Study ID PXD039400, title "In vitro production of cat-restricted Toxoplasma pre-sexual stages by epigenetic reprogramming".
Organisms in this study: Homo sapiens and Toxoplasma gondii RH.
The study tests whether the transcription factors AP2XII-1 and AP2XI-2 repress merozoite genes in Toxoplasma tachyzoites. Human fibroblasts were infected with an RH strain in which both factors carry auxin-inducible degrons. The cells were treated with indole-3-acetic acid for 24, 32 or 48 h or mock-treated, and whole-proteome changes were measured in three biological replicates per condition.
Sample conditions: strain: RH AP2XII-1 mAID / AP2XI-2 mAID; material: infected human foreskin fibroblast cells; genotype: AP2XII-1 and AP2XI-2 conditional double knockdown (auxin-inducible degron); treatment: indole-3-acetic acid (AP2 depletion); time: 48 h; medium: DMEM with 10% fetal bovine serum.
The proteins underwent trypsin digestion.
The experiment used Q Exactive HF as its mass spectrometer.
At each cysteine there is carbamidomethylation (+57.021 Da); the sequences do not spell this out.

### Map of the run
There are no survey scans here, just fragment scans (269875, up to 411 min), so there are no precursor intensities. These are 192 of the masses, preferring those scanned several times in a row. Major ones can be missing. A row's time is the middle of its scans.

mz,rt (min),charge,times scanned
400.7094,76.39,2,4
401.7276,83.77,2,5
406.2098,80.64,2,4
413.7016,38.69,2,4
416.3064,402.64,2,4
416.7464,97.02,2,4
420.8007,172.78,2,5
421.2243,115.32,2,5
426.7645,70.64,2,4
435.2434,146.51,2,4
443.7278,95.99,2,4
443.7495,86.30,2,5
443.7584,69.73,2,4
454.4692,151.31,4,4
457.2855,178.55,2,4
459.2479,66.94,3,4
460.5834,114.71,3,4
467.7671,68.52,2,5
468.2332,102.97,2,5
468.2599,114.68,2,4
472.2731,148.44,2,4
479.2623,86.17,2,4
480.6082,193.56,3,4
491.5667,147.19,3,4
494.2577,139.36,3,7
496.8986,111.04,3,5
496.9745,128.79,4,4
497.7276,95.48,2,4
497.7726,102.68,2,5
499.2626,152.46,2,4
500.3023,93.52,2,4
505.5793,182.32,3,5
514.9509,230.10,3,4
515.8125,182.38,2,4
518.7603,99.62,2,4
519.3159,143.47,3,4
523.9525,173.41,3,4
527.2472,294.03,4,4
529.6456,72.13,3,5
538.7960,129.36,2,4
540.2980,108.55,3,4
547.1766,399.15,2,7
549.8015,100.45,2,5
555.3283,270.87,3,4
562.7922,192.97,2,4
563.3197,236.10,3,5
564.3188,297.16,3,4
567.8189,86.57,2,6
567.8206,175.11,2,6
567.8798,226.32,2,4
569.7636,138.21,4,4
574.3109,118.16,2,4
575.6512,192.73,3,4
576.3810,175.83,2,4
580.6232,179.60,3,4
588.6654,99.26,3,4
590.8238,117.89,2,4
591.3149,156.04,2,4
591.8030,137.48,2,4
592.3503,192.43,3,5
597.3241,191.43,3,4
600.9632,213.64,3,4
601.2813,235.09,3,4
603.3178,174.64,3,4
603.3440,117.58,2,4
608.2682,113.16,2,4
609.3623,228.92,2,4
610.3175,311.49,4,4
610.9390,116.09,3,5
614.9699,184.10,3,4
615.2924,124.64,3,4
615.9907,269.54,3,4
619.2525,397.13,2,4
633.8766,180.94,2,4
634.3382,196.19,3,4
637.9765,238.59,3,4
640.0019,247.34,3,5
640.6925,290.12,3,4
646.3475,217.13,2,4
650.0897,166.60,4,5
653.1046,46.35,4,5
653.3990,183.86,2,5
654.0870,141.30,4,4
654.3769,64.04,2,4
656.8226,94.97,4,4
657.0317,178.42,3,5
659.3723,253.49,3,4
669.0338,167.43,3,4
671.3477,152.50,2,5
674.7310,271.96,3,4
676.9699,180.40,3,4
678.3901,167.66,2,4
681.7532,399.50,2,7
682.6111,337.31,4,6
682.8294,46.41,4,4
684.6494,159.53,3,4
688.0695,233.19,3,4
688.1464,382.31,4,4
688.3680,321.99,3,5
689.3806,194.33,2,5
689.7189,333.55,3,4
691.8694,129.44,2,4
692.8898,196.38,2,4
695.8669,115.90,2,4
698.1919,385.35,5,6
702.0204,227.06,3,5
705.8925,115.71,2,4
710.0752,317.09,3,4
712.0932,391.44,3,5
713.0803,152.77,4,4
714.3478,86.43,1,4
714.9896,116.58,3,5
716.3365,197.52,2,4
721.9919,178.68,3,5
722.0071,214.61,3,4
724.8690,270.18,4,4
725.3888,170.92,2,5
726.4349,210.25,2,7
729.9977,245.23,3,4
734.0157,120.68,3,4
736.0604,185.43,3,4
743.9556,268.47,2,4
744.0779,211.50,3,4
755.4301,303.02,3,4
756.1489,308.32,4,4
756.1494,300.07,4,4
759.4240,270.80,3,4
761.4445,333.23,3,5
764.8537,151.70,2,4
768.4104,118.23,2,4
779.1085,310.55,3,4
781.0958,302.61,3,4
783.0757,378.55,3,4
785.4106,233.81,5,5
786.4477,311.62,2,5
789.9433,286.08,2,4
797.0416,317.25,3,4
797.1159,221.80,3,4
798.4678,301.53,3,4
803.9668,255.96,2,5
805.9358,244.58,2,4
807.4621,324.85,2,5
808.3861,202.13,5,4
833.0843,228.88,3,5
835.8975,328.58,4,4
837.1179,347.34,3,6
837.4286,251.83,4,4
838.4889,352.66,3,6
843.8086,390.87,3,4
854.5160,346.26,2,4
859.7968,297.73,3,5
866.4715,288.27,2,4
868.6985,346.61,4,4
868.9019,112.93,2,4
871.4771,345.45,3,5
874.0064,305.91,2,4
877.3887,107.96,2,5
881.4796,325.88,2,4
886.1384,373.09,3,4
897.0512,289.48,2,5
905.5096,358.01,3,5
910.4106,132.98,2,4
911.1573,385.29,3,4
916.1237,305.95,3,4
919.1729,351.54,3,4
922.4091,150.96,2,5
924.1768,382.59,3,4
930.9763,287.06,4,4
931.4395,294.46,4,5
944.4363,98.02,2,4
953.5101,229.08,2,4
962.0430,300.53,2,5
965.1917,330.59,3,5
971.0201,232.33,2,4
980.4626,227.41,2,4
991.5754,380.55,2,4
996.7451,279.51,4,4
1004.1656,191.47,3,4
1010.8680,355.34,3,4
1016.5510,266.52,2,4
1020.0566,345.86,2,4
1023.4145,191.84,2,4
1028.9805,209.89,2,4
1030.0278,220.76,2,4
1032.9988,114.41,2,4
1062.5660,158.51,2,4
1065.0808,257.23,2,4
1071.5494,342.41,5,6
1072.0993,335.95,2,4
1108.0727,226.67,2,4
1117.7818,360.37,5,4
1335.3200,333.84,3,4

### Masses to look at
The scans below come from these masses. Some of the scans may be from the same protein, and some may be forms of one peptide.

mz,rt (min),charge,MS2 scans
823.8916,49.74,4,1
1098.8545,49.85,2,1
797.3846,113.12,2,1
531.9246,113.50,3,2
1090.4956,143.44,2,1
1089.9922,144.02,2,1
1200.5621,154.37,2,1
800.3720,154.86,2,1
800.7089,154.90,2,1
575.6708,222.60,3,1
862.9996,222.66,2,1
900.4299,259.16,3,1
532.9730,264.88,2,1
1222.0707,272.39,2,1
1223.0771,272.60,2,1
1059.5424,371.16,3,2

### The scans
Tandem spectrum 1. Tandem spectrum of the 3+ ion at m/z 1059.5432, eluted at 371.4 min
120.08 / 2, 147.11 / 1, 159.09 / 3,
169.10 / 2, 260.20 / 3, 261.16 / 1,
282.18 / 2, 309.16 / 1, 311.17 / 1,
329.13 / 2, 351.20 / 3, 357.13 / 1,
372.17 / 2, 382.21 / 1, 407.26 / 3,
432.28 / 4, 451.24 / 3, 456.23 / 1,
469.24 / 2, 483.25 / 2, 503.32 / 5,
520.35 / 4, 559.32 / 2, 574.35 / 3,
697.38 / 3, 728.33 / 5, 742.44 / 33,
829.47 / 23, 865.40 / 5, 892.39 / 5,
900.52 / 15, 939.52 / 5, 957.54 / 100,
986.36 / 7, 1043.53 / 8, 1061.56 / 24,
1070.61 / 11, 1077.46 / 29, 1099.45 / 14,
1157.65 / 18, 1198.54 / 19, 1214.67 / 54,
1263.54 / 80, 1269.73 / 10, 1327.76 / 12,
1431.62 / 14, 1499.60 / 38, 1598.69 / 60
Proposed sequence: YAHPTSAFSDWPALSAFLGSLGASPAAAATLK
Match confidence: almost certain, 99%
From: methionine--tRNA ligase (TGRH88_014140, A0A7J6KBX0, Toxoplasma gondii)
Peaks accounted for:
- 957.54: y11
- 1263.54: b11
- 1214.67: y14
- 742.44: y8
- 1077.46: b10
- 829.47: y9
- 1157.65: y13
- 900.52: y10
- 1431.62: b13
- 1327.76: y15
- 1070.61: y12
- 939.52: y11-H2O
- 728.33: b7
- 503.32: y5
- 432.28: y4
- 574.35: y6
- 159.09: Imm-W
- 260.20: y2
- 169.10: PA internal
- 120.08: Imm-F
- 282.18: PAL internal
- 372.17: b3
- 311.17: PAAA internal
- 147.11: y1
- 382.21: PAAAA internal
- 261.16: FL internal

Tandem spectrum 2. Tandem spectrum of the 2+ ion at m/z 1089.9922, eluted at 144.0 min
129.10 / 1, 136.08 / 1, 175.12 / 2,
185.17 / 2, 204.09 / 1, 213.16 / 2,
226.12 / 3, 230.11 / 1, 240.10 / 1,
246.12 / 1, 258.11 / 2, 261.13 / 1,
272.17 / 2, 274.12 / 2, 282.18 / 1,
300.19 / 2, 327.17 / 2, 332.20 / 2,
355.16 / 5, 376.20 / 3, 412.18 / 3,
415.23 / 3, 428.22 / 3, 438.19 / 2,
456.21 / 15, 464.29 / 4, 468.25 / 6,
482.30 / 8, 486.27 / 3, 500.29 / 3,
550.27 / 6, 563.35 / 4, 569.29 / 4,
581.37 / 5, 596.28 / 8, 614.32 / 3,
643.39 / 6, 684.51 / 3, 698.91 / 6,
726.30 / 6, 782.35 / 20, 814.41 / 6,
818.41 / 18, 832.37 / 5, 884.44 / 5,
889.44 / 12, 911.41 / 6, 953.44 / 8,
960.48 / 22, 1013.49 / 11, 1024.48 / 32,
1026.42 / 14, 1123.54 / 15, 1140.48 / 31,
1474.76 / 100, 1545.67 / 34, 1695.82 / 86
Proposed sequence: TPQEICDFYAAGFQAM(+15.99)NAK with an M+1 precursor
Match confidence: highly likely, 90%
From: methionine--tRNA ligase (TGRH88_014140, A0A7J6KBX0, Toxoplasma gondii)
Peaks accounted for:
- 1545.67: y14-CH4SO
- 1024.48: y10
- 960.48: y10-CH4SO
- 818.41: y8-CH4SO
- 456.21: b4
- 953.44: y9
- 550.27: y5
- 569.29: b5
- 614.32: y6-CH4SO
- 486.27: y5-CH4SO
- 415.23: y4-CH4SO
- 428.22: a4
- 327.17: b3
- 438.19: b4-H2O
- 332.20: y3
- 136.08: Imm-Y
- 129.10: y1-H2O

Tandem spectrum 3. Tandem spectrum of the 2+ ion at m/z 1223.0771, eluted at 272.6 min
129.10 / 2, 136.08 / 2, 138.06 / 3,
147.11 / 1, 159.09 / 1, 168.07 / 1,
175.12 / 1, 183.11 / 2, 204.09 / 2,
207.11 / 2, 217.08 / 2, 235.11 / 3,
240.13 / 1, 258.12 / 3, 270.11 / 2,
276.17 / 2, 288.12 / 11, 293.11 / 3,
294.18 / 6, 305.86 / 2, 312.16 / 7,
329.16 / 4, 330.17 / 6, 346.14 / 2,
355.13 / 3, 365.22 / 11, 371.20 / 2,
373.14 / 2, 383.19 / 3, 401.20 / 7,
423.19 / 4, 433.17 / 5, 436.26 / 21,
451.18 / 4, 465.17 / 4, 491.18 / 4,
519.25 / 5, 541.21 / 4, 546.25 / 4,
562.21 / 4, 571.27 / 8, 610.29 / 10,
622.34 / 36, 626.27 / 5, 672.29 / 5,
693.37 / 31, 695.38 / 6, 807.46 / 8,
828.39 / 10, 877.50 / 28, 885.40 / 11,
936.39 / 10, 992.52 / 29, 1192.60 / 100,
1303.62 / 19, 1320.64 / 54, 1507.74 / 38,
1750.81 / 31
Proposed sequence: LSEAYEGDAWQAEDALAWAAFK with an M+3 precursor
Match confidence: highly likely, 90%
Other contenders: LSEAYEGDAWQ(+0.98)AEDALAWAAFK with an M+2 precursor [less likely, 5%]
From: methionine--tRNA ligase (TGRH88_014140, A0A7J6KBX0, Toxoplasma gondii)
Peaks accounted for (best match):
- 1192.60: y11
- 1320.64: y12
- 622.34: y5
- 693.37: y6
- 992.52: y9
- 877.50: y8
- 436.26: y4
- 1303.62: y12-NH3
- 365.22: y3
- 288.12: SEA internal
- 936.39: b9
- 401.20: b4
- 312.16: b3-H2O
- 294.18: y2
- 330.17: b3
- 546.25: b5-H2O
- 329.16: AWA internal
- 451.18: SEAY internal
- 293.11: YE internal
- 258.12: AW internal
- 383.19: b4-H2O
- 235.11: AY internal
- 136.08: Imm-Y
- 207.11: AY-CO internal
- 217.08: SE internal
- 183.11: b2-H2O
- 129.10: y1-H2O
- 270.11: SEA-H2O internal
- 276.17: y2-H2O
- 147.11: y1
- 159.09: Imm-W

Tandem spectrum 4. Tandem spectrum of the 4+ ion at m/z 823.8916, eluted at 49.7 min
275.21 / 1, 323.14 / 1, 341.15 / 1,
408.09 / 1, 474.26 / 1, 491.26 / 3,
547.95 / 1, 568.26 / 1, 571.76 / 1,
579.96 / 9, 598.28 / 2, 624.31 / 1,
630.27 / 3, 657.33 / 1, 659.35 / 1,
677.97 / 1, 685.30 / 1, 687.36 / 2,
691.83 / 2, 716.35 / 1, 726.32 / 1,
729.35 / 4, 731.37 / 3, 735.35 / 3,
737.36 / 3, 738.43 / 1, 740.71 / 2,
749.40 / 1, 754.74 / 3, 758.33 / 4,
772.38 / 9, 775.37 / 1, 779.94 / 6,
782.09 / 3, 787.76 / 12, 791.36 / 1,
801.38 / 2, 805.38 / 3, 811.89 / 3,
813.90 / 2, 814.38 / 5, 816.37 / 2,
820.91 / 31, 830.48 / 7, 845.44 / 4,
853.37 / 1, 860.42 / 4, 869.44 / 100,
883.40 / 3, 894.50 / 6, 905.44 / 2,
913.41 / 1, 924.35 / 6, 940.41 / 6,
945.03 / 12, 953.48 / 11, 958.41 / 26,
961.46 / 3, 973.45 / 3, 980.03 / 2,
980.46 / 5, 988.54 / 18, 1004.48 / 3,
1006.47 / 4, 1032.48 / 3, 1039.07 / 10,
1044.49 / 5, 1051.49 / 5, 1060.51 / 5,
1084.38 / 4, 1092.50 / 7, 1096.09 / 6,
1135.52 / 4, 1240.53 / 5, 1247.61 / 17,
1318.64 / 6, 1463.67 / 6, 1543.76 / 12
Proposed sequence: DADKAEQAEPSSSAPAPPPQAPVASSASEEDKK
Match confidence: highly likely, 90%
From: methionine--tRNA ligase (TGRH88_014140, A0A7J6KBX0, Toxoplasma gondii)
Peaks accounted for:
- 869.44: y17^2
- 820.91: y16^2
- 958.41: b9
- 1247.61: y12
- 1543.76: y15
- 953.48: y19^2
- 772.38: y15^2
- 579.96: y17^3
- 940.41: b9-H2O
- 1318.64: y13
- 1051.49: y10
- 980.46: y9
- 860.42: y17-H2O^2
- 758.33: b7
- 630.27: b6
- 735.35: y6
- 491.26: PPPQA internal
- 624.31: y12^2
- 685.30: b14-H2O^2
- 571.76: b11^2
- 275.21: y2

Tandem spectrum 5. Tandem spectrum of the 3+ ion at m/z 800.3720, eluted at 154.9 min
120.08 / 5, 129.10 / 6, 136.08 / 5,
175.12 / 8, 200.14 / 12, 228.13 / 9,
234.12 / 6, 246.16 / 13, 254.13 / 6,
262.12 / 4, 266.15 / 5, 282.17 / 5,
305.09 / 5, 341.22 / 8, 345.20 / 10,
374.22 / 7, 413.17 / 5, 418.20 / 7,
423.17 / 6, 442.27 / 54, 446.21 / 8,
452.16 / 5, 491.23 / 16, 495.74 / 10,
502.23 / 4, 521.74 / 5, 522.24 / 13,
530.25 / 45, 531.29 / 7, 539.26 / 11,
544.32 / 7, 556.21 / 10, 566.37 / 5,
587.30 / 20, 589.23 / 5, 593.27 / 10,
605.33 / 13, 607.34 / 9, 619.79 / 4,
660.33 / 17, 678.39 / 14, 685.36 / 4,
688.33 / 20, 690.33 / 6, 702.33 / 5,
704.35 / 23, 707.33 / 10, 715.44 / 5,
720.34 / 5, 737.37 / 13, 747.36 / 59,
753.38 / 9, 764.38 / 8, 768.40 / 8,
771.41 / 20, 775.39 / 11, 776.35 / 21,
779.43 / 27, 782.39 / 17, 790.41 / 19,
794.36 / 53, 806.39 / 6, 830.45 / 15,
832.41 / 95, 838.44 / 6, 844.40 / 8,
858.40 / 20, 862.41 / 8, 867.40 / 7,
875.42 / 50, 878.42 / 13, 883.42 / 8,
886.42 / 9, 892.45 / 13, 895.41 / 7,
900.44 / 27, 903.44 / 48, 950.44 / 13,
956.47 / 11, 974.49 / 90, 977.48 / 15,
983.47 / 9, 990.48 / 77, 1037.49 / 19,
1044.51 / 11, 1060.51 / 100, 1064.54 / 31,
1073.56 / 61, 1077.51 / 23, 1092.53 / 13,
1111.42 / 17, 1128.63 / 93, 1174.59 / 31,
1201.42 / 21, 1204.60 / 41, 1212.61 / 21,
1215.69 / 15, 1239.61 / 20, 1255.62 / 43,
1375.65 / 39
Proposed sequence: SCGFPEM(+15.99)SQALLASAGACAVAQR with an M+1 precursor
Match confidence: highly likely, 95%
From: methionine--tRNA ligase (TGRH88_014140, A0A7J6KBX0, Toxoplasma gondii)
Peaks accounted for:
- 832.41: y8
- 990.48: y10
- 794.36: precursor-NH3^3
- 903.44: y9
- 1174.59: y12
- 704.35: y6
- 1111.42: b10
- 775.39: y7
- 495.74: y10^2
- 886.42: y9-NH3
- 175.12: y1
- 544.32: y5
- 374.22: y3
- 589.23: PEM(+15.99)SQ internal
- 452.16: b4
- 305.09: b3
- 120.08: Imm-F

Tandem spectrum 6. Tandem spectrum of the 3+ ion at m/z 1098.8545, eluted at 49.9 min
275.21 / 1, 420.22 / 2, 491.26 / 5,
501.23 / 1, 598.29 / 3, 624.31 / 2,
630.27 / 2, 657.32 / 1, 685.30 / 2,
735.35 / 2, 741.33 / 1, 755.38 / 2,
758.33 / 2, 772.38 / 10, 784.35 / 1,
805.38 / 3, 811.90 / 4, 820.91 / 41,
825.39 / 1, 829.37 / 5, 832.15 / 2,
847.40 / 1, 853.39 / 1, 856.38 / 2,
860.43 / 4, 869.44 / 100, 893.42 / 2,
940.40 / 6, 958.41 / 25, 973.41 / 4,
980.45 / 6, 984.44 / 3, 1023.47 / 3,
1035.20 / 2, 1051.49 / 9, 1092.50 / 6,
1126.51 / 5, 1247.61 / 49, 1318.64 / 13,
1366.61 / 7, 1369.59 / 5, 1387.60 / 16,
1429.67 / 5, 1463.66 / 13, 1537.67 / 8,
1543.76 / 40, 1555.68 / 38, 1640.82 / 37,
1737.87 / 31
Proposed sequence: DADKAEQAEPSSSAPAPPPQAPVASSASEEDKK with an M+2 precursor
Match confidence: almost certain, 99%
From: methionine--tRNA ligase (TGRH88_014140, A0A7J6KBX0, Toxoplasma gondii)
Peaks accounted for:
- 869.44: y17^2
- 1247.61: y12
- 820.91: y16^2
- 1543.76: y15
- 1555.68: b16
- 1640.82: y16
- 1737.87: y17
- 958.41: b9
- 1387.60: b14
- 1318.64: y13
- 772.38: y15^2
- 1051.49: y10
- 1537.67: b16-H2O
- 980.45: y9
- 940.40: b9-H2O
- 1092.50: precursor-NH3^3
- 1369.59: b14-H2O
- 1429.67: y14-NH3
- 491.26: PPPQA internal
- 829.37: b8
- 811.90: y16-H2O^2
- 860.43: y17-H2O^2
- 1023.47: b21^2
- 735.35: y6
- 893.42: y8
- 630.27: b6
- 624.31: y12^2
- 420.22: PPPQ internal
- 685.30: b14-H2O^2
- 758.33: b7
- 275.21: y2
- 501.23: b5

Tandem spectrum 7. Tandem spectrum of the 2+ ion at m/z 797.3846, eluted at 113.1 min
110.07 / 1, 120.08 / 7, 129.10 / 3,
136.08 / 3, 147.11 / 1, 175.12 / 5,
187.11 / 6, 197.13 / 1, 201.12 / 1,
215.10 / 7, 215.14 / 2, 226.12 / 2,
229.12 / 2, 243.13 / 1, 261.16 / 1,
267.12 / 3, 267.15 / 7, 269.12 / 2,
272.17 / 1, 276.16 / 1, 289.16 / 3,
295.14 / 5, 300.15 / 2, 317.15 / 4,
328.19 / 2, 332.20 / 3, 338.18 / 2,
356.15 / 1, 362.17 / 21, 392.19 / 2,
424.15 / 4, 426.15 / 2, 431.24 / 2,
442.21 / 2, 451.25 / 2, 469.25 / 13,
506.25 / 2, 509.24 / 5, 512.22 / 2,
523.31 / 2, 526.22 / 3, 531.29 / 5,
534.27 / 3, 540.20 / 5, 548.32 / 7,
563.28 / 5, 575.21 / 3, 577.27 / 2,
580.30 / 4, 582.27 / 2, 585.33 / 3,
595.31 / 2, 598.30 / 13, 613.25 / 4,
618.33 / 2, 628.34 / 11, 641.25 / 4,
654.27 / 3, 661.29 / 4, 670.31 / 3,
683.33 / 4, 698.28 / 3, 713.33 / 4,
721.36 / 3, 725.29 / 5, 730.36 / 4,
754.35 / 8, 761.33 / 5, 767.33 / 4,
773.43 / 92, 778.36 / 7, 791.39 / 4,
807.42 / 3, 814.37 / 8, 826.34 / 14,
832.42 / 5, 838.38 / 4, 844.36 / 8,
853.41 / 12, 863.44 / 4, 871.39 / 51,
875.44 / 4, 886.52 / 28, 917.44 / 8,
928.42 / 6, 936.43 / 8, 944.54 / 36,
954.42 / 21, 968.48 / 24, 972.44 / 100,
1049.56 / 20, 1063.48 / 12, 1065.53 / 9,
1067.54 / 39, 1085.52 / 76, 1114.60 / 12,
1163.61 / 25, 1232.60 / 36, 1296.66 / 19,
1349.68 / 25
Proposed sequence: DVFFLTGTDEHGQK
Match confidence: almost certain, 99%
From: methionine--tRNA ligase (TGRH88_014140, A0A7J6KBX0, Toxoplasma gondii)
Peaks accounted for:
- 972.44: y9
- 1085.52: y10
- 871.39: y8
- 1232.60: y11
- 362.17: b3
- 954.42: y9-H2O
- 469.25: y4
- 598.30: y5
- 814.37: y7
- 120.08: Imm-F
- 215.10: b2
- 187.11: a2
- 509.24: b4
- 713.33: y6
- 863.44: b8-H2O
- 332.20: y3
- 129.10: y1-H2O
- 534.27: y10-H2O^2
- 451.25: y4-H2O
- 147.11: y1
- 110.07: Imm-H

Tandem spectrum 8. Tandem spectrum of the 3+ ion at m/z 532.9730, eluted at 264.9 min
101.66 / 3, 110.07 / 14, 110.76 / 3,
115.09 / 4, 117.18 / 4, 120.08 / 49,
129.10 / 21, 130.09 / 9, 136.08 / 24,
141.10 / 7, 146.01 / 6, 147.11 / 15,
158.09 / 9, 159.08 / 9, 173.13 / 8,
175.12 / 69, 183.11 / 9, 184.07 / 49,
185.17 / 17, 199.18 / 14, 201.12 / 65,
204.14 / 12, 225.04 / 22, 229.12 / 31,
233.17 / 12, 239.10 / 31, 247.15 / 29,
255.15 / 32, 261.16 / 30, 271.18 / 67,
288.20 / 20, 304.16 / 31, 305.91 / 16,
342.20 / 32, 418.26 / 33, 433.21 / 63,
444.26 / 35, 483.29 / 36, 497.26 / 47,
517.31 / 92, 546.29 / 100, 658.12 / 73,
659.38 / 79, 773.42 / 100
Proposed sequence: DLLLQQLNLLEER
Match confidence: almost certain, 99%
From: methionine--tRNA ligase (TGRH88_014140, A0A7J6KBX0, Toxoplasma gondii)
Peaks accounted for:
- 773.42: y6
- 546.29: y4
- 659.38: y5
- 175.12: y1
- 201.12: a2
- 433.21: y3
- 483.29: LLQQ internal
- 342.20: b3
- 229.12: b2
- 304.16: y2
- 158.09: y1-NH3

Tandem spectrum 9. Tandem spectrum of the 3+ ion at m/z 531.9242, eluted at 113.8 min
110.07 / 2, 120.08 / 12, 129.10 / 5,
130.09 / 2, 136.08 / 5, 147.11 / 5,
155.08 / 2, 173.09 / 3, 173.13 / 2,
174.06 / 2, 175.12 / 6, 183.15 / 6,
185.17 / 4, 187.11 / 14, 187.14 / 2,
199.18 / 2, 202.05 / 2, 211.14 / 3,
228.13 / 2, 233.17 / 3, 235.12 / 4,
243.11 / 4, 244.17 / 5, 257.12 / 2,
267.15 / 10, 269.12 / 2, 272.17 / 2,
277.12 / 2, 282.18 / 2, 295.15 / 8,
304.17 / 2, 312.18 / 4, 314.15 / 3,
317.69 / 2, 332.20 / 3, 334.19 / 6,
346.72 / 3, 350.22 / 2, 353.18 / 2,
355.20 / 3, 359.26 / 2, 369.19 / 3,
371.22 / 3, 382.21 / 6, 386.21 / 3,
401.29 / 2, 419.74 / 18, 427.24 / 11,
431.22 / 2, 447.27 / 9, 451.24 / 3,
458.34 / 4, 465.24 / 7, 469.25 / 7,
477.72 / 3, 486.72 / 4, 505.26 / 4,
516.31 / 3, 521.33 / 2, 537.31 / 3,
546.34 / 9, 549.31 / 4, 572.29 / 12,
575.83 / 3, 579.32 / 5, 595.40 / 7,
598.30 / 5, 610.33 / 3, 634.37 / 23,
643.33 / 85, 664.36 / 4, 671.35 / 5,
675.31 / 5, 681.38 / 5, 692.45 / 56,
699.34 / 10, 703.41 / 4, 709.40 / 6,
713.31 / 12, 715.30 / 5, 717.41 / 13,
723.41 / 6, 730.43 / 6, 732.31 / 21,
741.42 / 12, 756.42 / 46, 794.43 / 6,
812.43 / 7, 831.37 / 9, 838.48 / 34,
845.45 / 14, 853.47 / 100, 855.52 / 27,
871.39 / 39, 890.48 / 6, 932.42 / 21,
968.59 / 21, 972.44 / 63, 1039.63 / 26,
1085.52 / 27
Same neutral mass as scan 7, at another charge. Recurring here: that scan's y1, y3, y4, y5, y6, y8, y9 and y10.
Proposed sequence: DVFFLTGTDEHGQK
Match confidence: almost certain, 99%
From: methionine--tRNA ligase (TGRH88_014140, A0A7J6KBX0, Toxoplasma gondii)
Peaks accounted for:
- 972.44: y9
- 871.39: y8
- 1085.52: y10
- 187.11: a2
- 713.31: y6
- 120.08: Imm-F
- 469.25: y4
- 598.30: y5
- 147.11: y1
- 129.10: y1-H2O
- 486.72: y9^2
- 332.20: y3
- 451.24: y4-H2O
- 477.72: y9-H2O^2
- 130.09: y1-NH3
- 110.07: Imm-H

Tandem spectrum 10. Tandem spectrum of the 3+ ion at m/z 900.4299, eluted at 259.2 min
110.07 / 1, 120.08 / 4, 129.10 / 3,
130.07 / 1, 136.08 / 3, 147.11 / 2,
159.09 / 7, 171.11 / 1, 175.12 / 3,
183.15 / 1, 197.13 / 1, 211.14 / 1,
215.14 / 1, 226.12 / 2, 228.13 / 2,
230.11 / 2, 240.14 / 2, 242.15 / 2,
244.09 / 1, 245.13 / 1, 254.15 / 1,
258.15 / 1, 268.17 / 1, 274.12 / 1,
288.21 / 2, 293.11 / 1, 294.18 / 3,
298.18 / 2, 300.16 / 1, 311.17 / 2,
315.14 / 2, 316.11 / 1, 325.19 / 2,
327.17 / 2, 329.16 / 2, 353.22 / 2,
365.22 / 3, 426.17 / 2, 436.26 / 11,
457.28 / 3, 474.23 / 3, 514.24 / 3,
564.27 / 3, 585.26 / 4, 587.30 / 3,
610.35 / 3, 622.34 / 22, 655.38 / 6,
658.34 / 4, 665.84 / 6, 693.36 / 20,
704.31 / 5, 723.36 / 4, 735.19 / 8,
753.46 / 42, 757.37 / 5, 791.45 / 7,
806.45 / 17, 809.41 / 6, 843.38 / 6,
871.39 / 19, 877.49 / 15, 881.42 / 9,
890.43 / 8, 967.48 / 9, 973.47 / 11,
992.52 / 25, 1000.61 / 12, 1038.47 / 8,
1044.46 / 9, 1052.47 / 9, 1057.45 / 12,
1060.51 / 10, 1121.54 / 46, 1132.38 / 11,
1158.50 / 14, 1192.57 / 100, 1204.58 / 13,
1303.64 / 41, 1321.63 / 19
Proposed sequence: EKLSEAYEGDAWQAEDALAWAAFK
Match confidence: almost certain, 99%
From: methionine--tRNA ligase (TGRH88_014140, A0A7J6KBX0, Toxoplasma gondii)
Peaks accounted for:
- 1303.64: y12-NH3
- 992.52: y9
- 622.34: y5
- 693.36: y6
- 806.45: y7
- 877.49: y8
- 436.26: y4
- 159.09: Imm-W
- 658.34: b6
- 120.08: Imm-F
- 136.08: Imm-Y
- 294.18: y2
- 129.10: y1-H2O
- 587.30: b5
- 365.22: y3
- 240.14: b2-H2O
- 147.11: y1
- 353.22: b3-H2O
- 258.15: b2
- 316.11: AED internal
- 244.09: GDA internal
- 300.16: DAL internal

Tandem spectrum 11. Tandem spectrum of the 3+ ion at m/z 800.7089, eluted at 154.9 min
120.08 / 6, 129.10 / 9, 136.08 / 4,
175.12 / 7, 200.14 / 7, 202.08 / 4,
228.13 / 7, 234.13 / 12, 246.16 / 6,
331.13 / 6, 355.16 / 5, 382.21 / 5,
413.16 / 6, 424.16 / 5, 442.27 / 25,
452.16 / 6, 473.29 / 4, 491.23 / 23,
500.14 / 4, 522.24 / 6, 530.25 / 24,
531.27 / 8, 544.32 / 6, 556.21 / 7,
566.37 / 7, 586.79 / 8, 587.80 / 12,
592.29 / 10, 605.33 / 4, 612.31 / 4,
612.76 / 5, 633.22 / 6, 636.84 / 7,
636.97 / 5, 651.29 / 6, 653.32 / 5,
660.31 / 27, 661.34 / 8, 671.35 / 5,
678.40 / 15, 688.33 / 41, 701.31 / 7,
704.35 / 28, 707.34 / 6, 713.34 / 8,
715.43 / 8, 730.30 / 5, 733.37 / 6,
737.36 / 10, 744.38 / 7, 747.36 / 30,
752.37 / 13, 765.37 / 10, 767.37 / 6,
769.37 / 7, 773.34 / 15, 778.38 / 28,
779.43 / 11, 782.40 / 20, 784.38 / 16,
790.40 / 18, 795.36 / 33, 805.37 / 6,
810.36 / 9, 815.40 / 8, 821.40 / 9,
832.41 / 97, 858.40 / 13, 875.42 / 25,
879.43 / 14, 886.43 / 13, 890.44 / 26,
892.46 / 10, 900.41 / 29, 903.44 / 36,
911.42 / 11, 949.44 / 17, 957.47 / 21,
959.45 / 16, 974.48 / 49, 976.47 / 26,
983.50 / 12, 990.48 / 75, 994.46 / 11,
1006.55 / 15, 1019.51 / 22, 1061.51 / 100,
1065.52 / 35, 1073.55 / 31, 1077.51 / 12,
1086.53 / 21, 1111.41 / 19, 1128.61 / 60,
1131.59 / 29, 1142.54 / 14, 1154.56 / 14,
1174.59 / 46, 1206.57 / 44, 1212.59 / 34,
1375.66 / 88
Proposed sequence: SCGFPEM(+15.99)SQALLASAGACAVAQR with an M+2 precursor
Match confidence: almost certain, 98%
From: methionine--tRNA ligase (TGRH88_014140, A0A7J6KBX0, Toxoplasma gondii)
Peaks accounted for:
- 1061.51: y11
- 832.41: y8
- 990.48: y10
- 1174.59: y12
- 903.44: y9
- 704.35: y6
- 1111.41: b10
- 886.43: y9-NH3
- 587.80: y12^2
- 531.27: y11^2
- 175.12: y1
- 120.08: Imm-F
- 544.32: y5
- 452.16: b4
- 671.35: y14-NH3^2
- 424.16: a4
- 473.29: y4

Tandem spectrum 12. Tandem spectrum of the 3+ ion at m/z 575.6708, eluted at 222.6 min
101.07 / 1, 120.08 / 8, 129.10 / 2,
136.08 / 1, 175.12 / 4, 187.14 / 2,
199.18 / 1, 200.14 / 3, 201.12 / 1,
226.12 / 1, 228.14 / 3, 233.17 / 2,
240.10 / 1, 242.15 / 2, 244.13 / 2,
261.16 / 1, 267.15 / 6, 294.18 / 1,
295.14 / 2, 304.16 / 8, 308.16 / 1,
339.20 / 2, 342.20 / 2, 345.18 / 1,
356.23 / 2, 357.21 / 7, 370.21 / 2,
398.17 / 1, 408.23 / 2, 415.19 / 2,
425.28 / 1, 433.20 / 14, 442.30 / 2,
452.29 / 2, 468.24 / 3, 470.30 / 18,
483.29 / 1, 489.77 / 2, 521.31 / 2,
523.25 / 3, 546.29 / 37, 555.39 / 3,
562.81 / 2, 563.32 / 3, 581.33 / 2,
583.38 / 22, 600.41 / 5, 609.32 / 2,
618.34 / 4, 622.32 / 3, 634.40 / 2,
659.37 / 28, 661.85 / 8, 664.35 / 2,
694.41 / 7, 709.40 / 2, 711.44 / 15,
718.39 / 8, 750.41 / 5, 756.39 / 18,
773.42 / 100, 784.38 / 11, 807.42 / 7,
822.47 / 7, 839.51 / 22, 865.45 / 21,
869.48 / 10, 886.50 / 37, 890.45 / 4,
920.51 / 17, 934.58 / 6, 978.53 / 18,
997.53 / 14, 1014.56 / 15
Relative to scan 8, the neutral mass is about 128.09 Da heavier. Recurring here: scan 8's y1, y2, y3, y4, y5 and y6. Moved by the same mass: that scan's b2 to 357.21 (b3 here), b3 to 470.30 (b4 here).
Proposed sequence: KDLLLQQLNLLEER
Match confidence: almost certain, 99%
From: methionine--tRNA ligase (TGRH88_014140, A0A7J6KBX0, Toxoplasma gondii)
Peaks accounted for:
- 773.42: y6
- 546.29: y4
- 886.50: y7
- 659.37: y5
- 583.38: b5
- 839.51: b7
- 470.30: b4
- 756.39: y6-NH3
- 711.44: b6
- 1014.56: y8
- 433.20: y3
- 997.53: y8-NH3
- 869.48: y7-NH3
- 304.16: y2
- 694.41: b6-NH3
- 822.47: b7-NH3
- 357.21: b3
- 934.58: b8-H2O
- 175.12: y1
- 555.39: a5
- 200.14: LN-CO internal
- 228.14: LN internal
- 415.19: y3-H2O
- 356.23: b6^2
- 244.13: b2
- 342.20: DLL internal
- 442.30: a4
- 452.29: b4-H2O
- 562.81: y9-H2O^2
- 242.15: LQ internal
- 339.20: b3-H2O
- 226.12: b2-H2O
- 101.07: Imm-Q

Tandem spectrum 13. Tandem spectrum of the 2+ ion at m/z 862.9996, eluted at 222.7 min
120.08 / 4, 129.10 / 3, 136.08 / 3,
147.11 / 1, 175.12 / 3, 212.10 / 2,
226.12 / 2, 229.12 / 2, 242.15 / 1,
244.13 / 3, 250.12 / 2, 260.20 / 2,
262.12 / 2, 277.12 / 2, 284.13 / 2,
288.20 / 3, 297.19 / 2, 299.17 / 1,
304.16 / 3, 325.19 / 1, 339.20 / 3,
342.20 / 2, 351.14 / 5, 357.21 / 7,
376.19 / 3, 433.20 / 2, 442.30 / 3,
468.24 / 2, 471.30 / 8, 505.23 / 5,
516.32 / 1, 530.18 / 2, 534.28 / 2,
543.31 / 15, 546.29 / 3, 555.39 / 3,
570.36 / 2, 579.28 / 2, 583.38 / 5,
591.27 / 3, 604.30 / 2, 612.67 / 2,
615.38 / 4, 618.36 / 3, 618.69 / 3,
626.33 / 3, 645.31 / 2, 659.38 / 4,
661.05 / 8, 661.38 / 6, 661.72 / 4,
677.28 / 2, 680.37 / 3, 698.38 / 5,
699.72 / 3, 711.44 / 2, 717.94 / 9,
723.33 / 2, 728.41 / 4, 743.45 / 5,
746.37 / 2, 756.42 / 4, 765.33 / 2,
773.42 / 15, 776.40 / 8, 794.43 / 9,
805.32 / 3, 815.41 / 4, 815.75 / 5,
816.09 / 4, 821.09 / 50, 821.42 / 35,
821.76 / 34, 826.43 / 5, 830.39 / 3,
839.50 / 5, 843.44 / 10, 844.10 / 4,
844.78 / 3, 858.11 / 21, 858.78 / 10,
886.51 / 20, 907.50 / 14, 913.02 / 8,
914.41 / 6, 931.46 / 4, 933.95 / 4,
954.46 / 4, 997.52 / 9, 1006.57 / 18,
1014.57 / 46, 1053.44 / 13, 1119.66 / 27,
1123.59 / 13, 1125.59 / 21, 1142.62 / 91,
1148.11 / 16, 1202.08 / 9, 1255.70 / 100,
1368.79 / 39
The same neutral mass as scan 12, at another charge and at about the same time. Shared peaks include that scan's y1, y2, y3, y4, y5, y6, y7 and y8.
Proposed sequence: KDLLLQQLNLLEER
Match confidence: almost certain, 99%
From: methionine--tRNA ligase (TGRH88_014140, A0A7J6KBX0, Toxoplasma gondii)
Peaks accounted for:
- 1255.70: y10
- 1142.62: y9
- 1014.57: y8
- 1368.79: y11
- 1125.59: y9-NH3
- 886.51: y7
- 773.42: y6
- 357.21: b3
- 839.50: b7
- 583.38: b5
- 659.38: y5
- 339.20: b3-H2O
- 244.13: b2
- 175.12: y1
- 546.29: y4
- 555.39: a5
- 304.16: y2
- 711.44: b6
- 342.20: DLL internal
- 229.12: DL internal
- 226.12: b2-H2O
- 433.20: y3
- 242.15: LQ internal

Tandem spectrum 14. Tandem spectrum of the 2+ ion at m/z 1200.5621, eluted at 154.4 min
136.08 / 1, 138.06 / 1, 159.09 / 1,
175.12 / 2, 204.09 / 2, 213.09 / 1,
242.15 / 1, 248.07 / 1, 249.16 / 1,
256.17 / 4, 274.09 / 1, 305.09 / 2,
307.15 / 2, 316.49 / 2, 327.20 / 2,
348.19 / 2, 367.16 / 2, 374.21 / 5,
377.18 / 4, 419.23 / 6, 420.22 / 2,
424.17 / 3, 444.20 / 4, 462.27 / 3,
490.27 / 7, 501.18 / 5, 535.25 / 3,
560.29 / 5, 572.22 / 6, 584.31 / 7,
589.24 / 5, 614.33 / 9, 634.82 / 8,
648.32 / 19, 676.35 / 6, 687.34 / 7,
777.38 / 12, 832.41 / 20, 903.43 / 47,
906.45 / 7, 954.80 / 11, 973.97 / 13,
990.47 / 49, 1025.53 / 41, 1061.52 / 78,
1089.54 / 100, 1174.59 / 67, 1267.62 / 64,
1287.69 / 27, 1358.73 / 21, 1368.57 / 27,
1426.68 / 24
Proposed sequence: SCGFPEM(+15.99)SQALLASAGACAVAQR with an M+2 precursor
Match confidence: almost certain, 99%
From: methionine--tRNA ligase (TGRH88_014140, A0A7J6KBX0, Toxoplasma gondii)
Peaks accounted for:
- 1061.52: y11
- 1174.59: y12
- 990.47: y10
- 1287.69: y13
- 1358.73: y14
- 832.41: y8
- 973.97: y19^2
- 374.21: y3
- 175.12: y1
- 305.09: b3
- 248.07: b2
- 242.15: AVA internal

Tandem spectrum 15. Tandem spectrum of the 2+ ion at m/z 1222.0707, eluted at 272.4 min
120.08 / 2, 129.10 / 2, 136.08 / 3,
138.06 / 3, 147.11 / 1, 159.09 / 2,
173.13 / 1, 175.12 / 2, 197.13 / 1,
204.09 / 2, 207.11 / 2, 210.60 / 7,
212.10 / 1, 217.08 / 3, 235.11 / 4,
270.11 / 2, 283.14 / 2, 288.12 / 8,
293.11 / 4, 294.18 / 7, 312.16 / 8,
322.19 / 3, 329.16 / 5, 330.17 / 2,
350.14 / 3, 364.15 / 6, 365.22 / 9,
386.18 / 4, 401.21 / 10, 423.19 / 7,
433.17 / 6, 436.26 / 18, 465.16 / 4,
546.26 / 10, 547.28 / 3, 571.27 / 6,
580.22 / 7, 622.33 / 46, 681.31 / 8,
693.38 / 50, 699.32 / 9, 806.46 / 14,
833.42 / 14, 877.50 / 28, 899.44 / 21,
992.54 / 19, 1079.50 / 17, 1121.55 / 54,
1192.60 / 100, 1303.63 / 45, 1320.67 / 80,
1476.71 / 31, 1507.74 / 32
Proposed sequence: LSEAYEGDAWQAEDALAWAAFK with an M+1 precursor
Match confidence: almost certain, 99%
From: methionine--tRNA ligase (TGRH88_014140, A0A7J6KBX0, Toxoplasma gondii)
Peaks accounted for:
- 1192.60: y11
- 1320.67: y12
- 1121.55: y10
- 693.38: y6
- 622.33: y5
- 1303.63: y12-NH3
- 877.50: y8
- 992.54: y9
- 436.26: y4
- 806.46: y7
- 401.21: b4
- 546.26: b5-H2O
- 365.22: y3
- 312.16: b3-H2O
- 288.12: SEA internal
- 294.18: y2
- 364.15: EAY internal
- 293.11: YE internal
- 235.11: AY internal
- 136.08: Imm-Y
- 217.08: SE internal
- 350.14: YEG internal
- 207.11: AY-CO internal
- 330.17: b3
- 159.09: Imm-W
- 129.10: y1-H2O
- 270.11: SEA-H2O internal
- 120.08: Imm-F
- 147.11: y1
- 173.13: a2

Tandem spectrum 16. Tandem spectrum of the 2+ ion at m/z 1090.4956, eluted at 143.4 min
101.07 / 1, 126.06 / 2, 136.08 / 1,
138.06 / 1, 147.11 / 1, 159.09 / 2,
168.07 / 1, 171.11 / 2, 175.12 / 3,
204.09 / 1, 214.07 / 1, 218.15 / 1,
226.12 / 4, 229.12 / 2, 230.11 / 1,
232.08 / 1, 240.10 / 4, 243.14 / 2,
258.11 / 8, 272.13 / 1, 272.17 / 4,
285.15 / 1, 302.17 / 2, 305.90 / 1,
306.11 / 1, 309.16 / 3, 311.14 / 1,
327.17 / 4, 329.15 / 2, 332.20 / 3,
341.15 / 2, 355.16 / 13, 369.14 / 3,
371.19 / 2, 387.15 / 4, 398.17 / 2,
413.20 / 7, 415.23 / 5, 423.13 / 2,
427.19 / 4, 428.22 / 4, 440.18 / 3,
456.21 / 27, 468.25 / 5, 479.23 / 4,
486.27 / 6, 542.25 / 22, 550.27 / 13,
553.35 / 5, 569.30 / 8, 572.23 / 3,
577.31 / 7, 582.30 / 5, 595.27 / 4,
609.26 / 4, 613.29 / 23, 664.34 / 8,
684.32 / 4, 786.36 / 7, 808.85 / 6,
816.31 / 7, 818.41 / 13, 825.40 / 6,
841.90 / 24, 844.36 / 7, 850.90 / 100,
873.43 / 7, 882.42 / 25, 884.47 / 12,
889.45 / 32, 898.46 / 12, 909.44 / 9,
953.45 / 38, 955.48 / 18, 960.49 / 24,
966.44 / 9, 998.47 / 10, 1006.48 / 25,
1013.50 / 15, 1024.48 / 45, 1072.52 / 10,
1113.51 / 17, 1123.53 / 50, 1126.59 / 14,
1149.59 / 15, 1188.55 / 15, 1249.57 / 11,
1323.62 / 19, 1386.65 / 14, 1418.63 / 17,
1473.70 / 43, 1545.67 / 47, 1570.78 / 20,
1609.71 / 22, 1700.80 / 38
Proposed sequence: TPQEICDFYAAGFQAM(+15.99)NAK with an M+2 precursor
Match confidence: almost certain, 98%
From: methionine--tRNA ligase (TGRH88_014140, A0A7J6KBX0, Toxoplasma gondii)
Peaks accounted for:
- 1024.48: y10
- 953.45: y9
- 889.45: y9-CH4SO
- 456.21: b4
- 882.42: y8
- 960.49: y10-CH4SO
- 1609.71: y14
- 550.27: y5
- 569.30: b5
- 844.36: b7
- 825.40: y7
- 486.27: y5-CH4SO
- 415.23: y4-CH4SO
- 479.23: y4
- 327.17: b3
- 428.22: a4
- 309.16: b3-H2O
- 332.20: y3
- 171.11: a2
- 136.08: Imm-Y
- 101.07: Imm-Q
- 218.15: y2
- 147.11: y1

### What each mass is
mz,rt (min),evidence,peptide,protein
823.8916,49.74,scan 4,DADKAEQAEPSSSAPAPPPQAPVASSASEEDKK,methionine--tRNA ligase (A0A7J6KBX0)
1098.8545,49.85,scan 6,DADKAEQAEPSSSAPAPPPQAPVASSASEEDKK with an M+2 precursor,methionine--tRNA ligase (A0A7J6KBX0)
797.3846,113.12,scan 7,DVFFLTGTDEHGQK,methionine--tRNA ligase (A0A7J6KBX0)
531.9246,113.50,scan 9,DVFFLTGTDEHGQK,methionine--tRNA ligase (A0A7J6KBX0)
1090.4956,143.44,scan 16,TPQEICDFYAAGFQAM(+15.99)NAK with an M+2 precursor,methionine--tRNA ligase (A0A7J6KBX0)
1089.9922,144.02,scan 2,TPQEICDFYAAGFQAM(+15.99)NAK with an M+1 precursor,methionine--tRNA ligase (A0A7J6KBX0)
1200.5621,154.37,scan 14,SCGFPEM(+15.99)SQALLASAGACAVAQR with an M+2 precursor,methionine--tRNA ligase (A0A7J6KBX0)
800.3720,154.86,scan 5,SCGFPEM(+15.99)SQALLASAGACAVAQR with an M+1 precursor,methionine--tRNA ligase (A0A7J6KBX0)
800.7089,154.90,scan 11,SCGFPEM(+15.99)SQALLASAGACAVAQR with an M+2 precursor,methionine--tRNA ligase (A0A7J6KBX0)
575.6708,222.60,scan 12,KDLLLQQLNLLEER,methionine--tRNA ligase (A0A7J6KBX0)
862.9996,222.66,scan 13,KDLLLQQLNLLEER,methionine--tRNA ligase (A0A7J6KBX0)
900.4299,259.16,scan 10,EKLSEAYEGDAWQAEDALAWAAFK,methionine--tRNA ligase (A0A7J6KBX0)
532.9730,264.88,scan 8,DLLLQQLNLLEER,methionine--tRNA ligase (A0A7J6KBX0)
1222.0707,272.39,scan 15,LSEAYEGDAWQAEDALAWAAFK with an M+1 precursor,methionine--tRNA ligase (A0A7J6KBX0)
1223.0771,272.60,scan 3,LSEAYEGDAWQAEDALAWAAFK with an M+3 precursor,methionine--tRNA ligase (A0A7J6KBX0)
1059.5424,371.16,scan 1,YAHPTSAFSDWPALSAFLGSLGASPAAAATLK,methionine--tRNA ligase (A0A7J6KBX0)

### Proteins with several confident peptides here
- Scans 1, 2, 3, 4, 5, 6, 7, 8, 9, 10, 11, 12, 13, 14, 15 and 16: 9 peptides of methionine--tRNA ligase (TGRH88_014140, A0A7J6KBX0, Toxoplasma gondii). These scans cover residues 51-83, 129-152, 162-175, 212-243, 251-273, 315-328 and 339-357 of its 976 residues.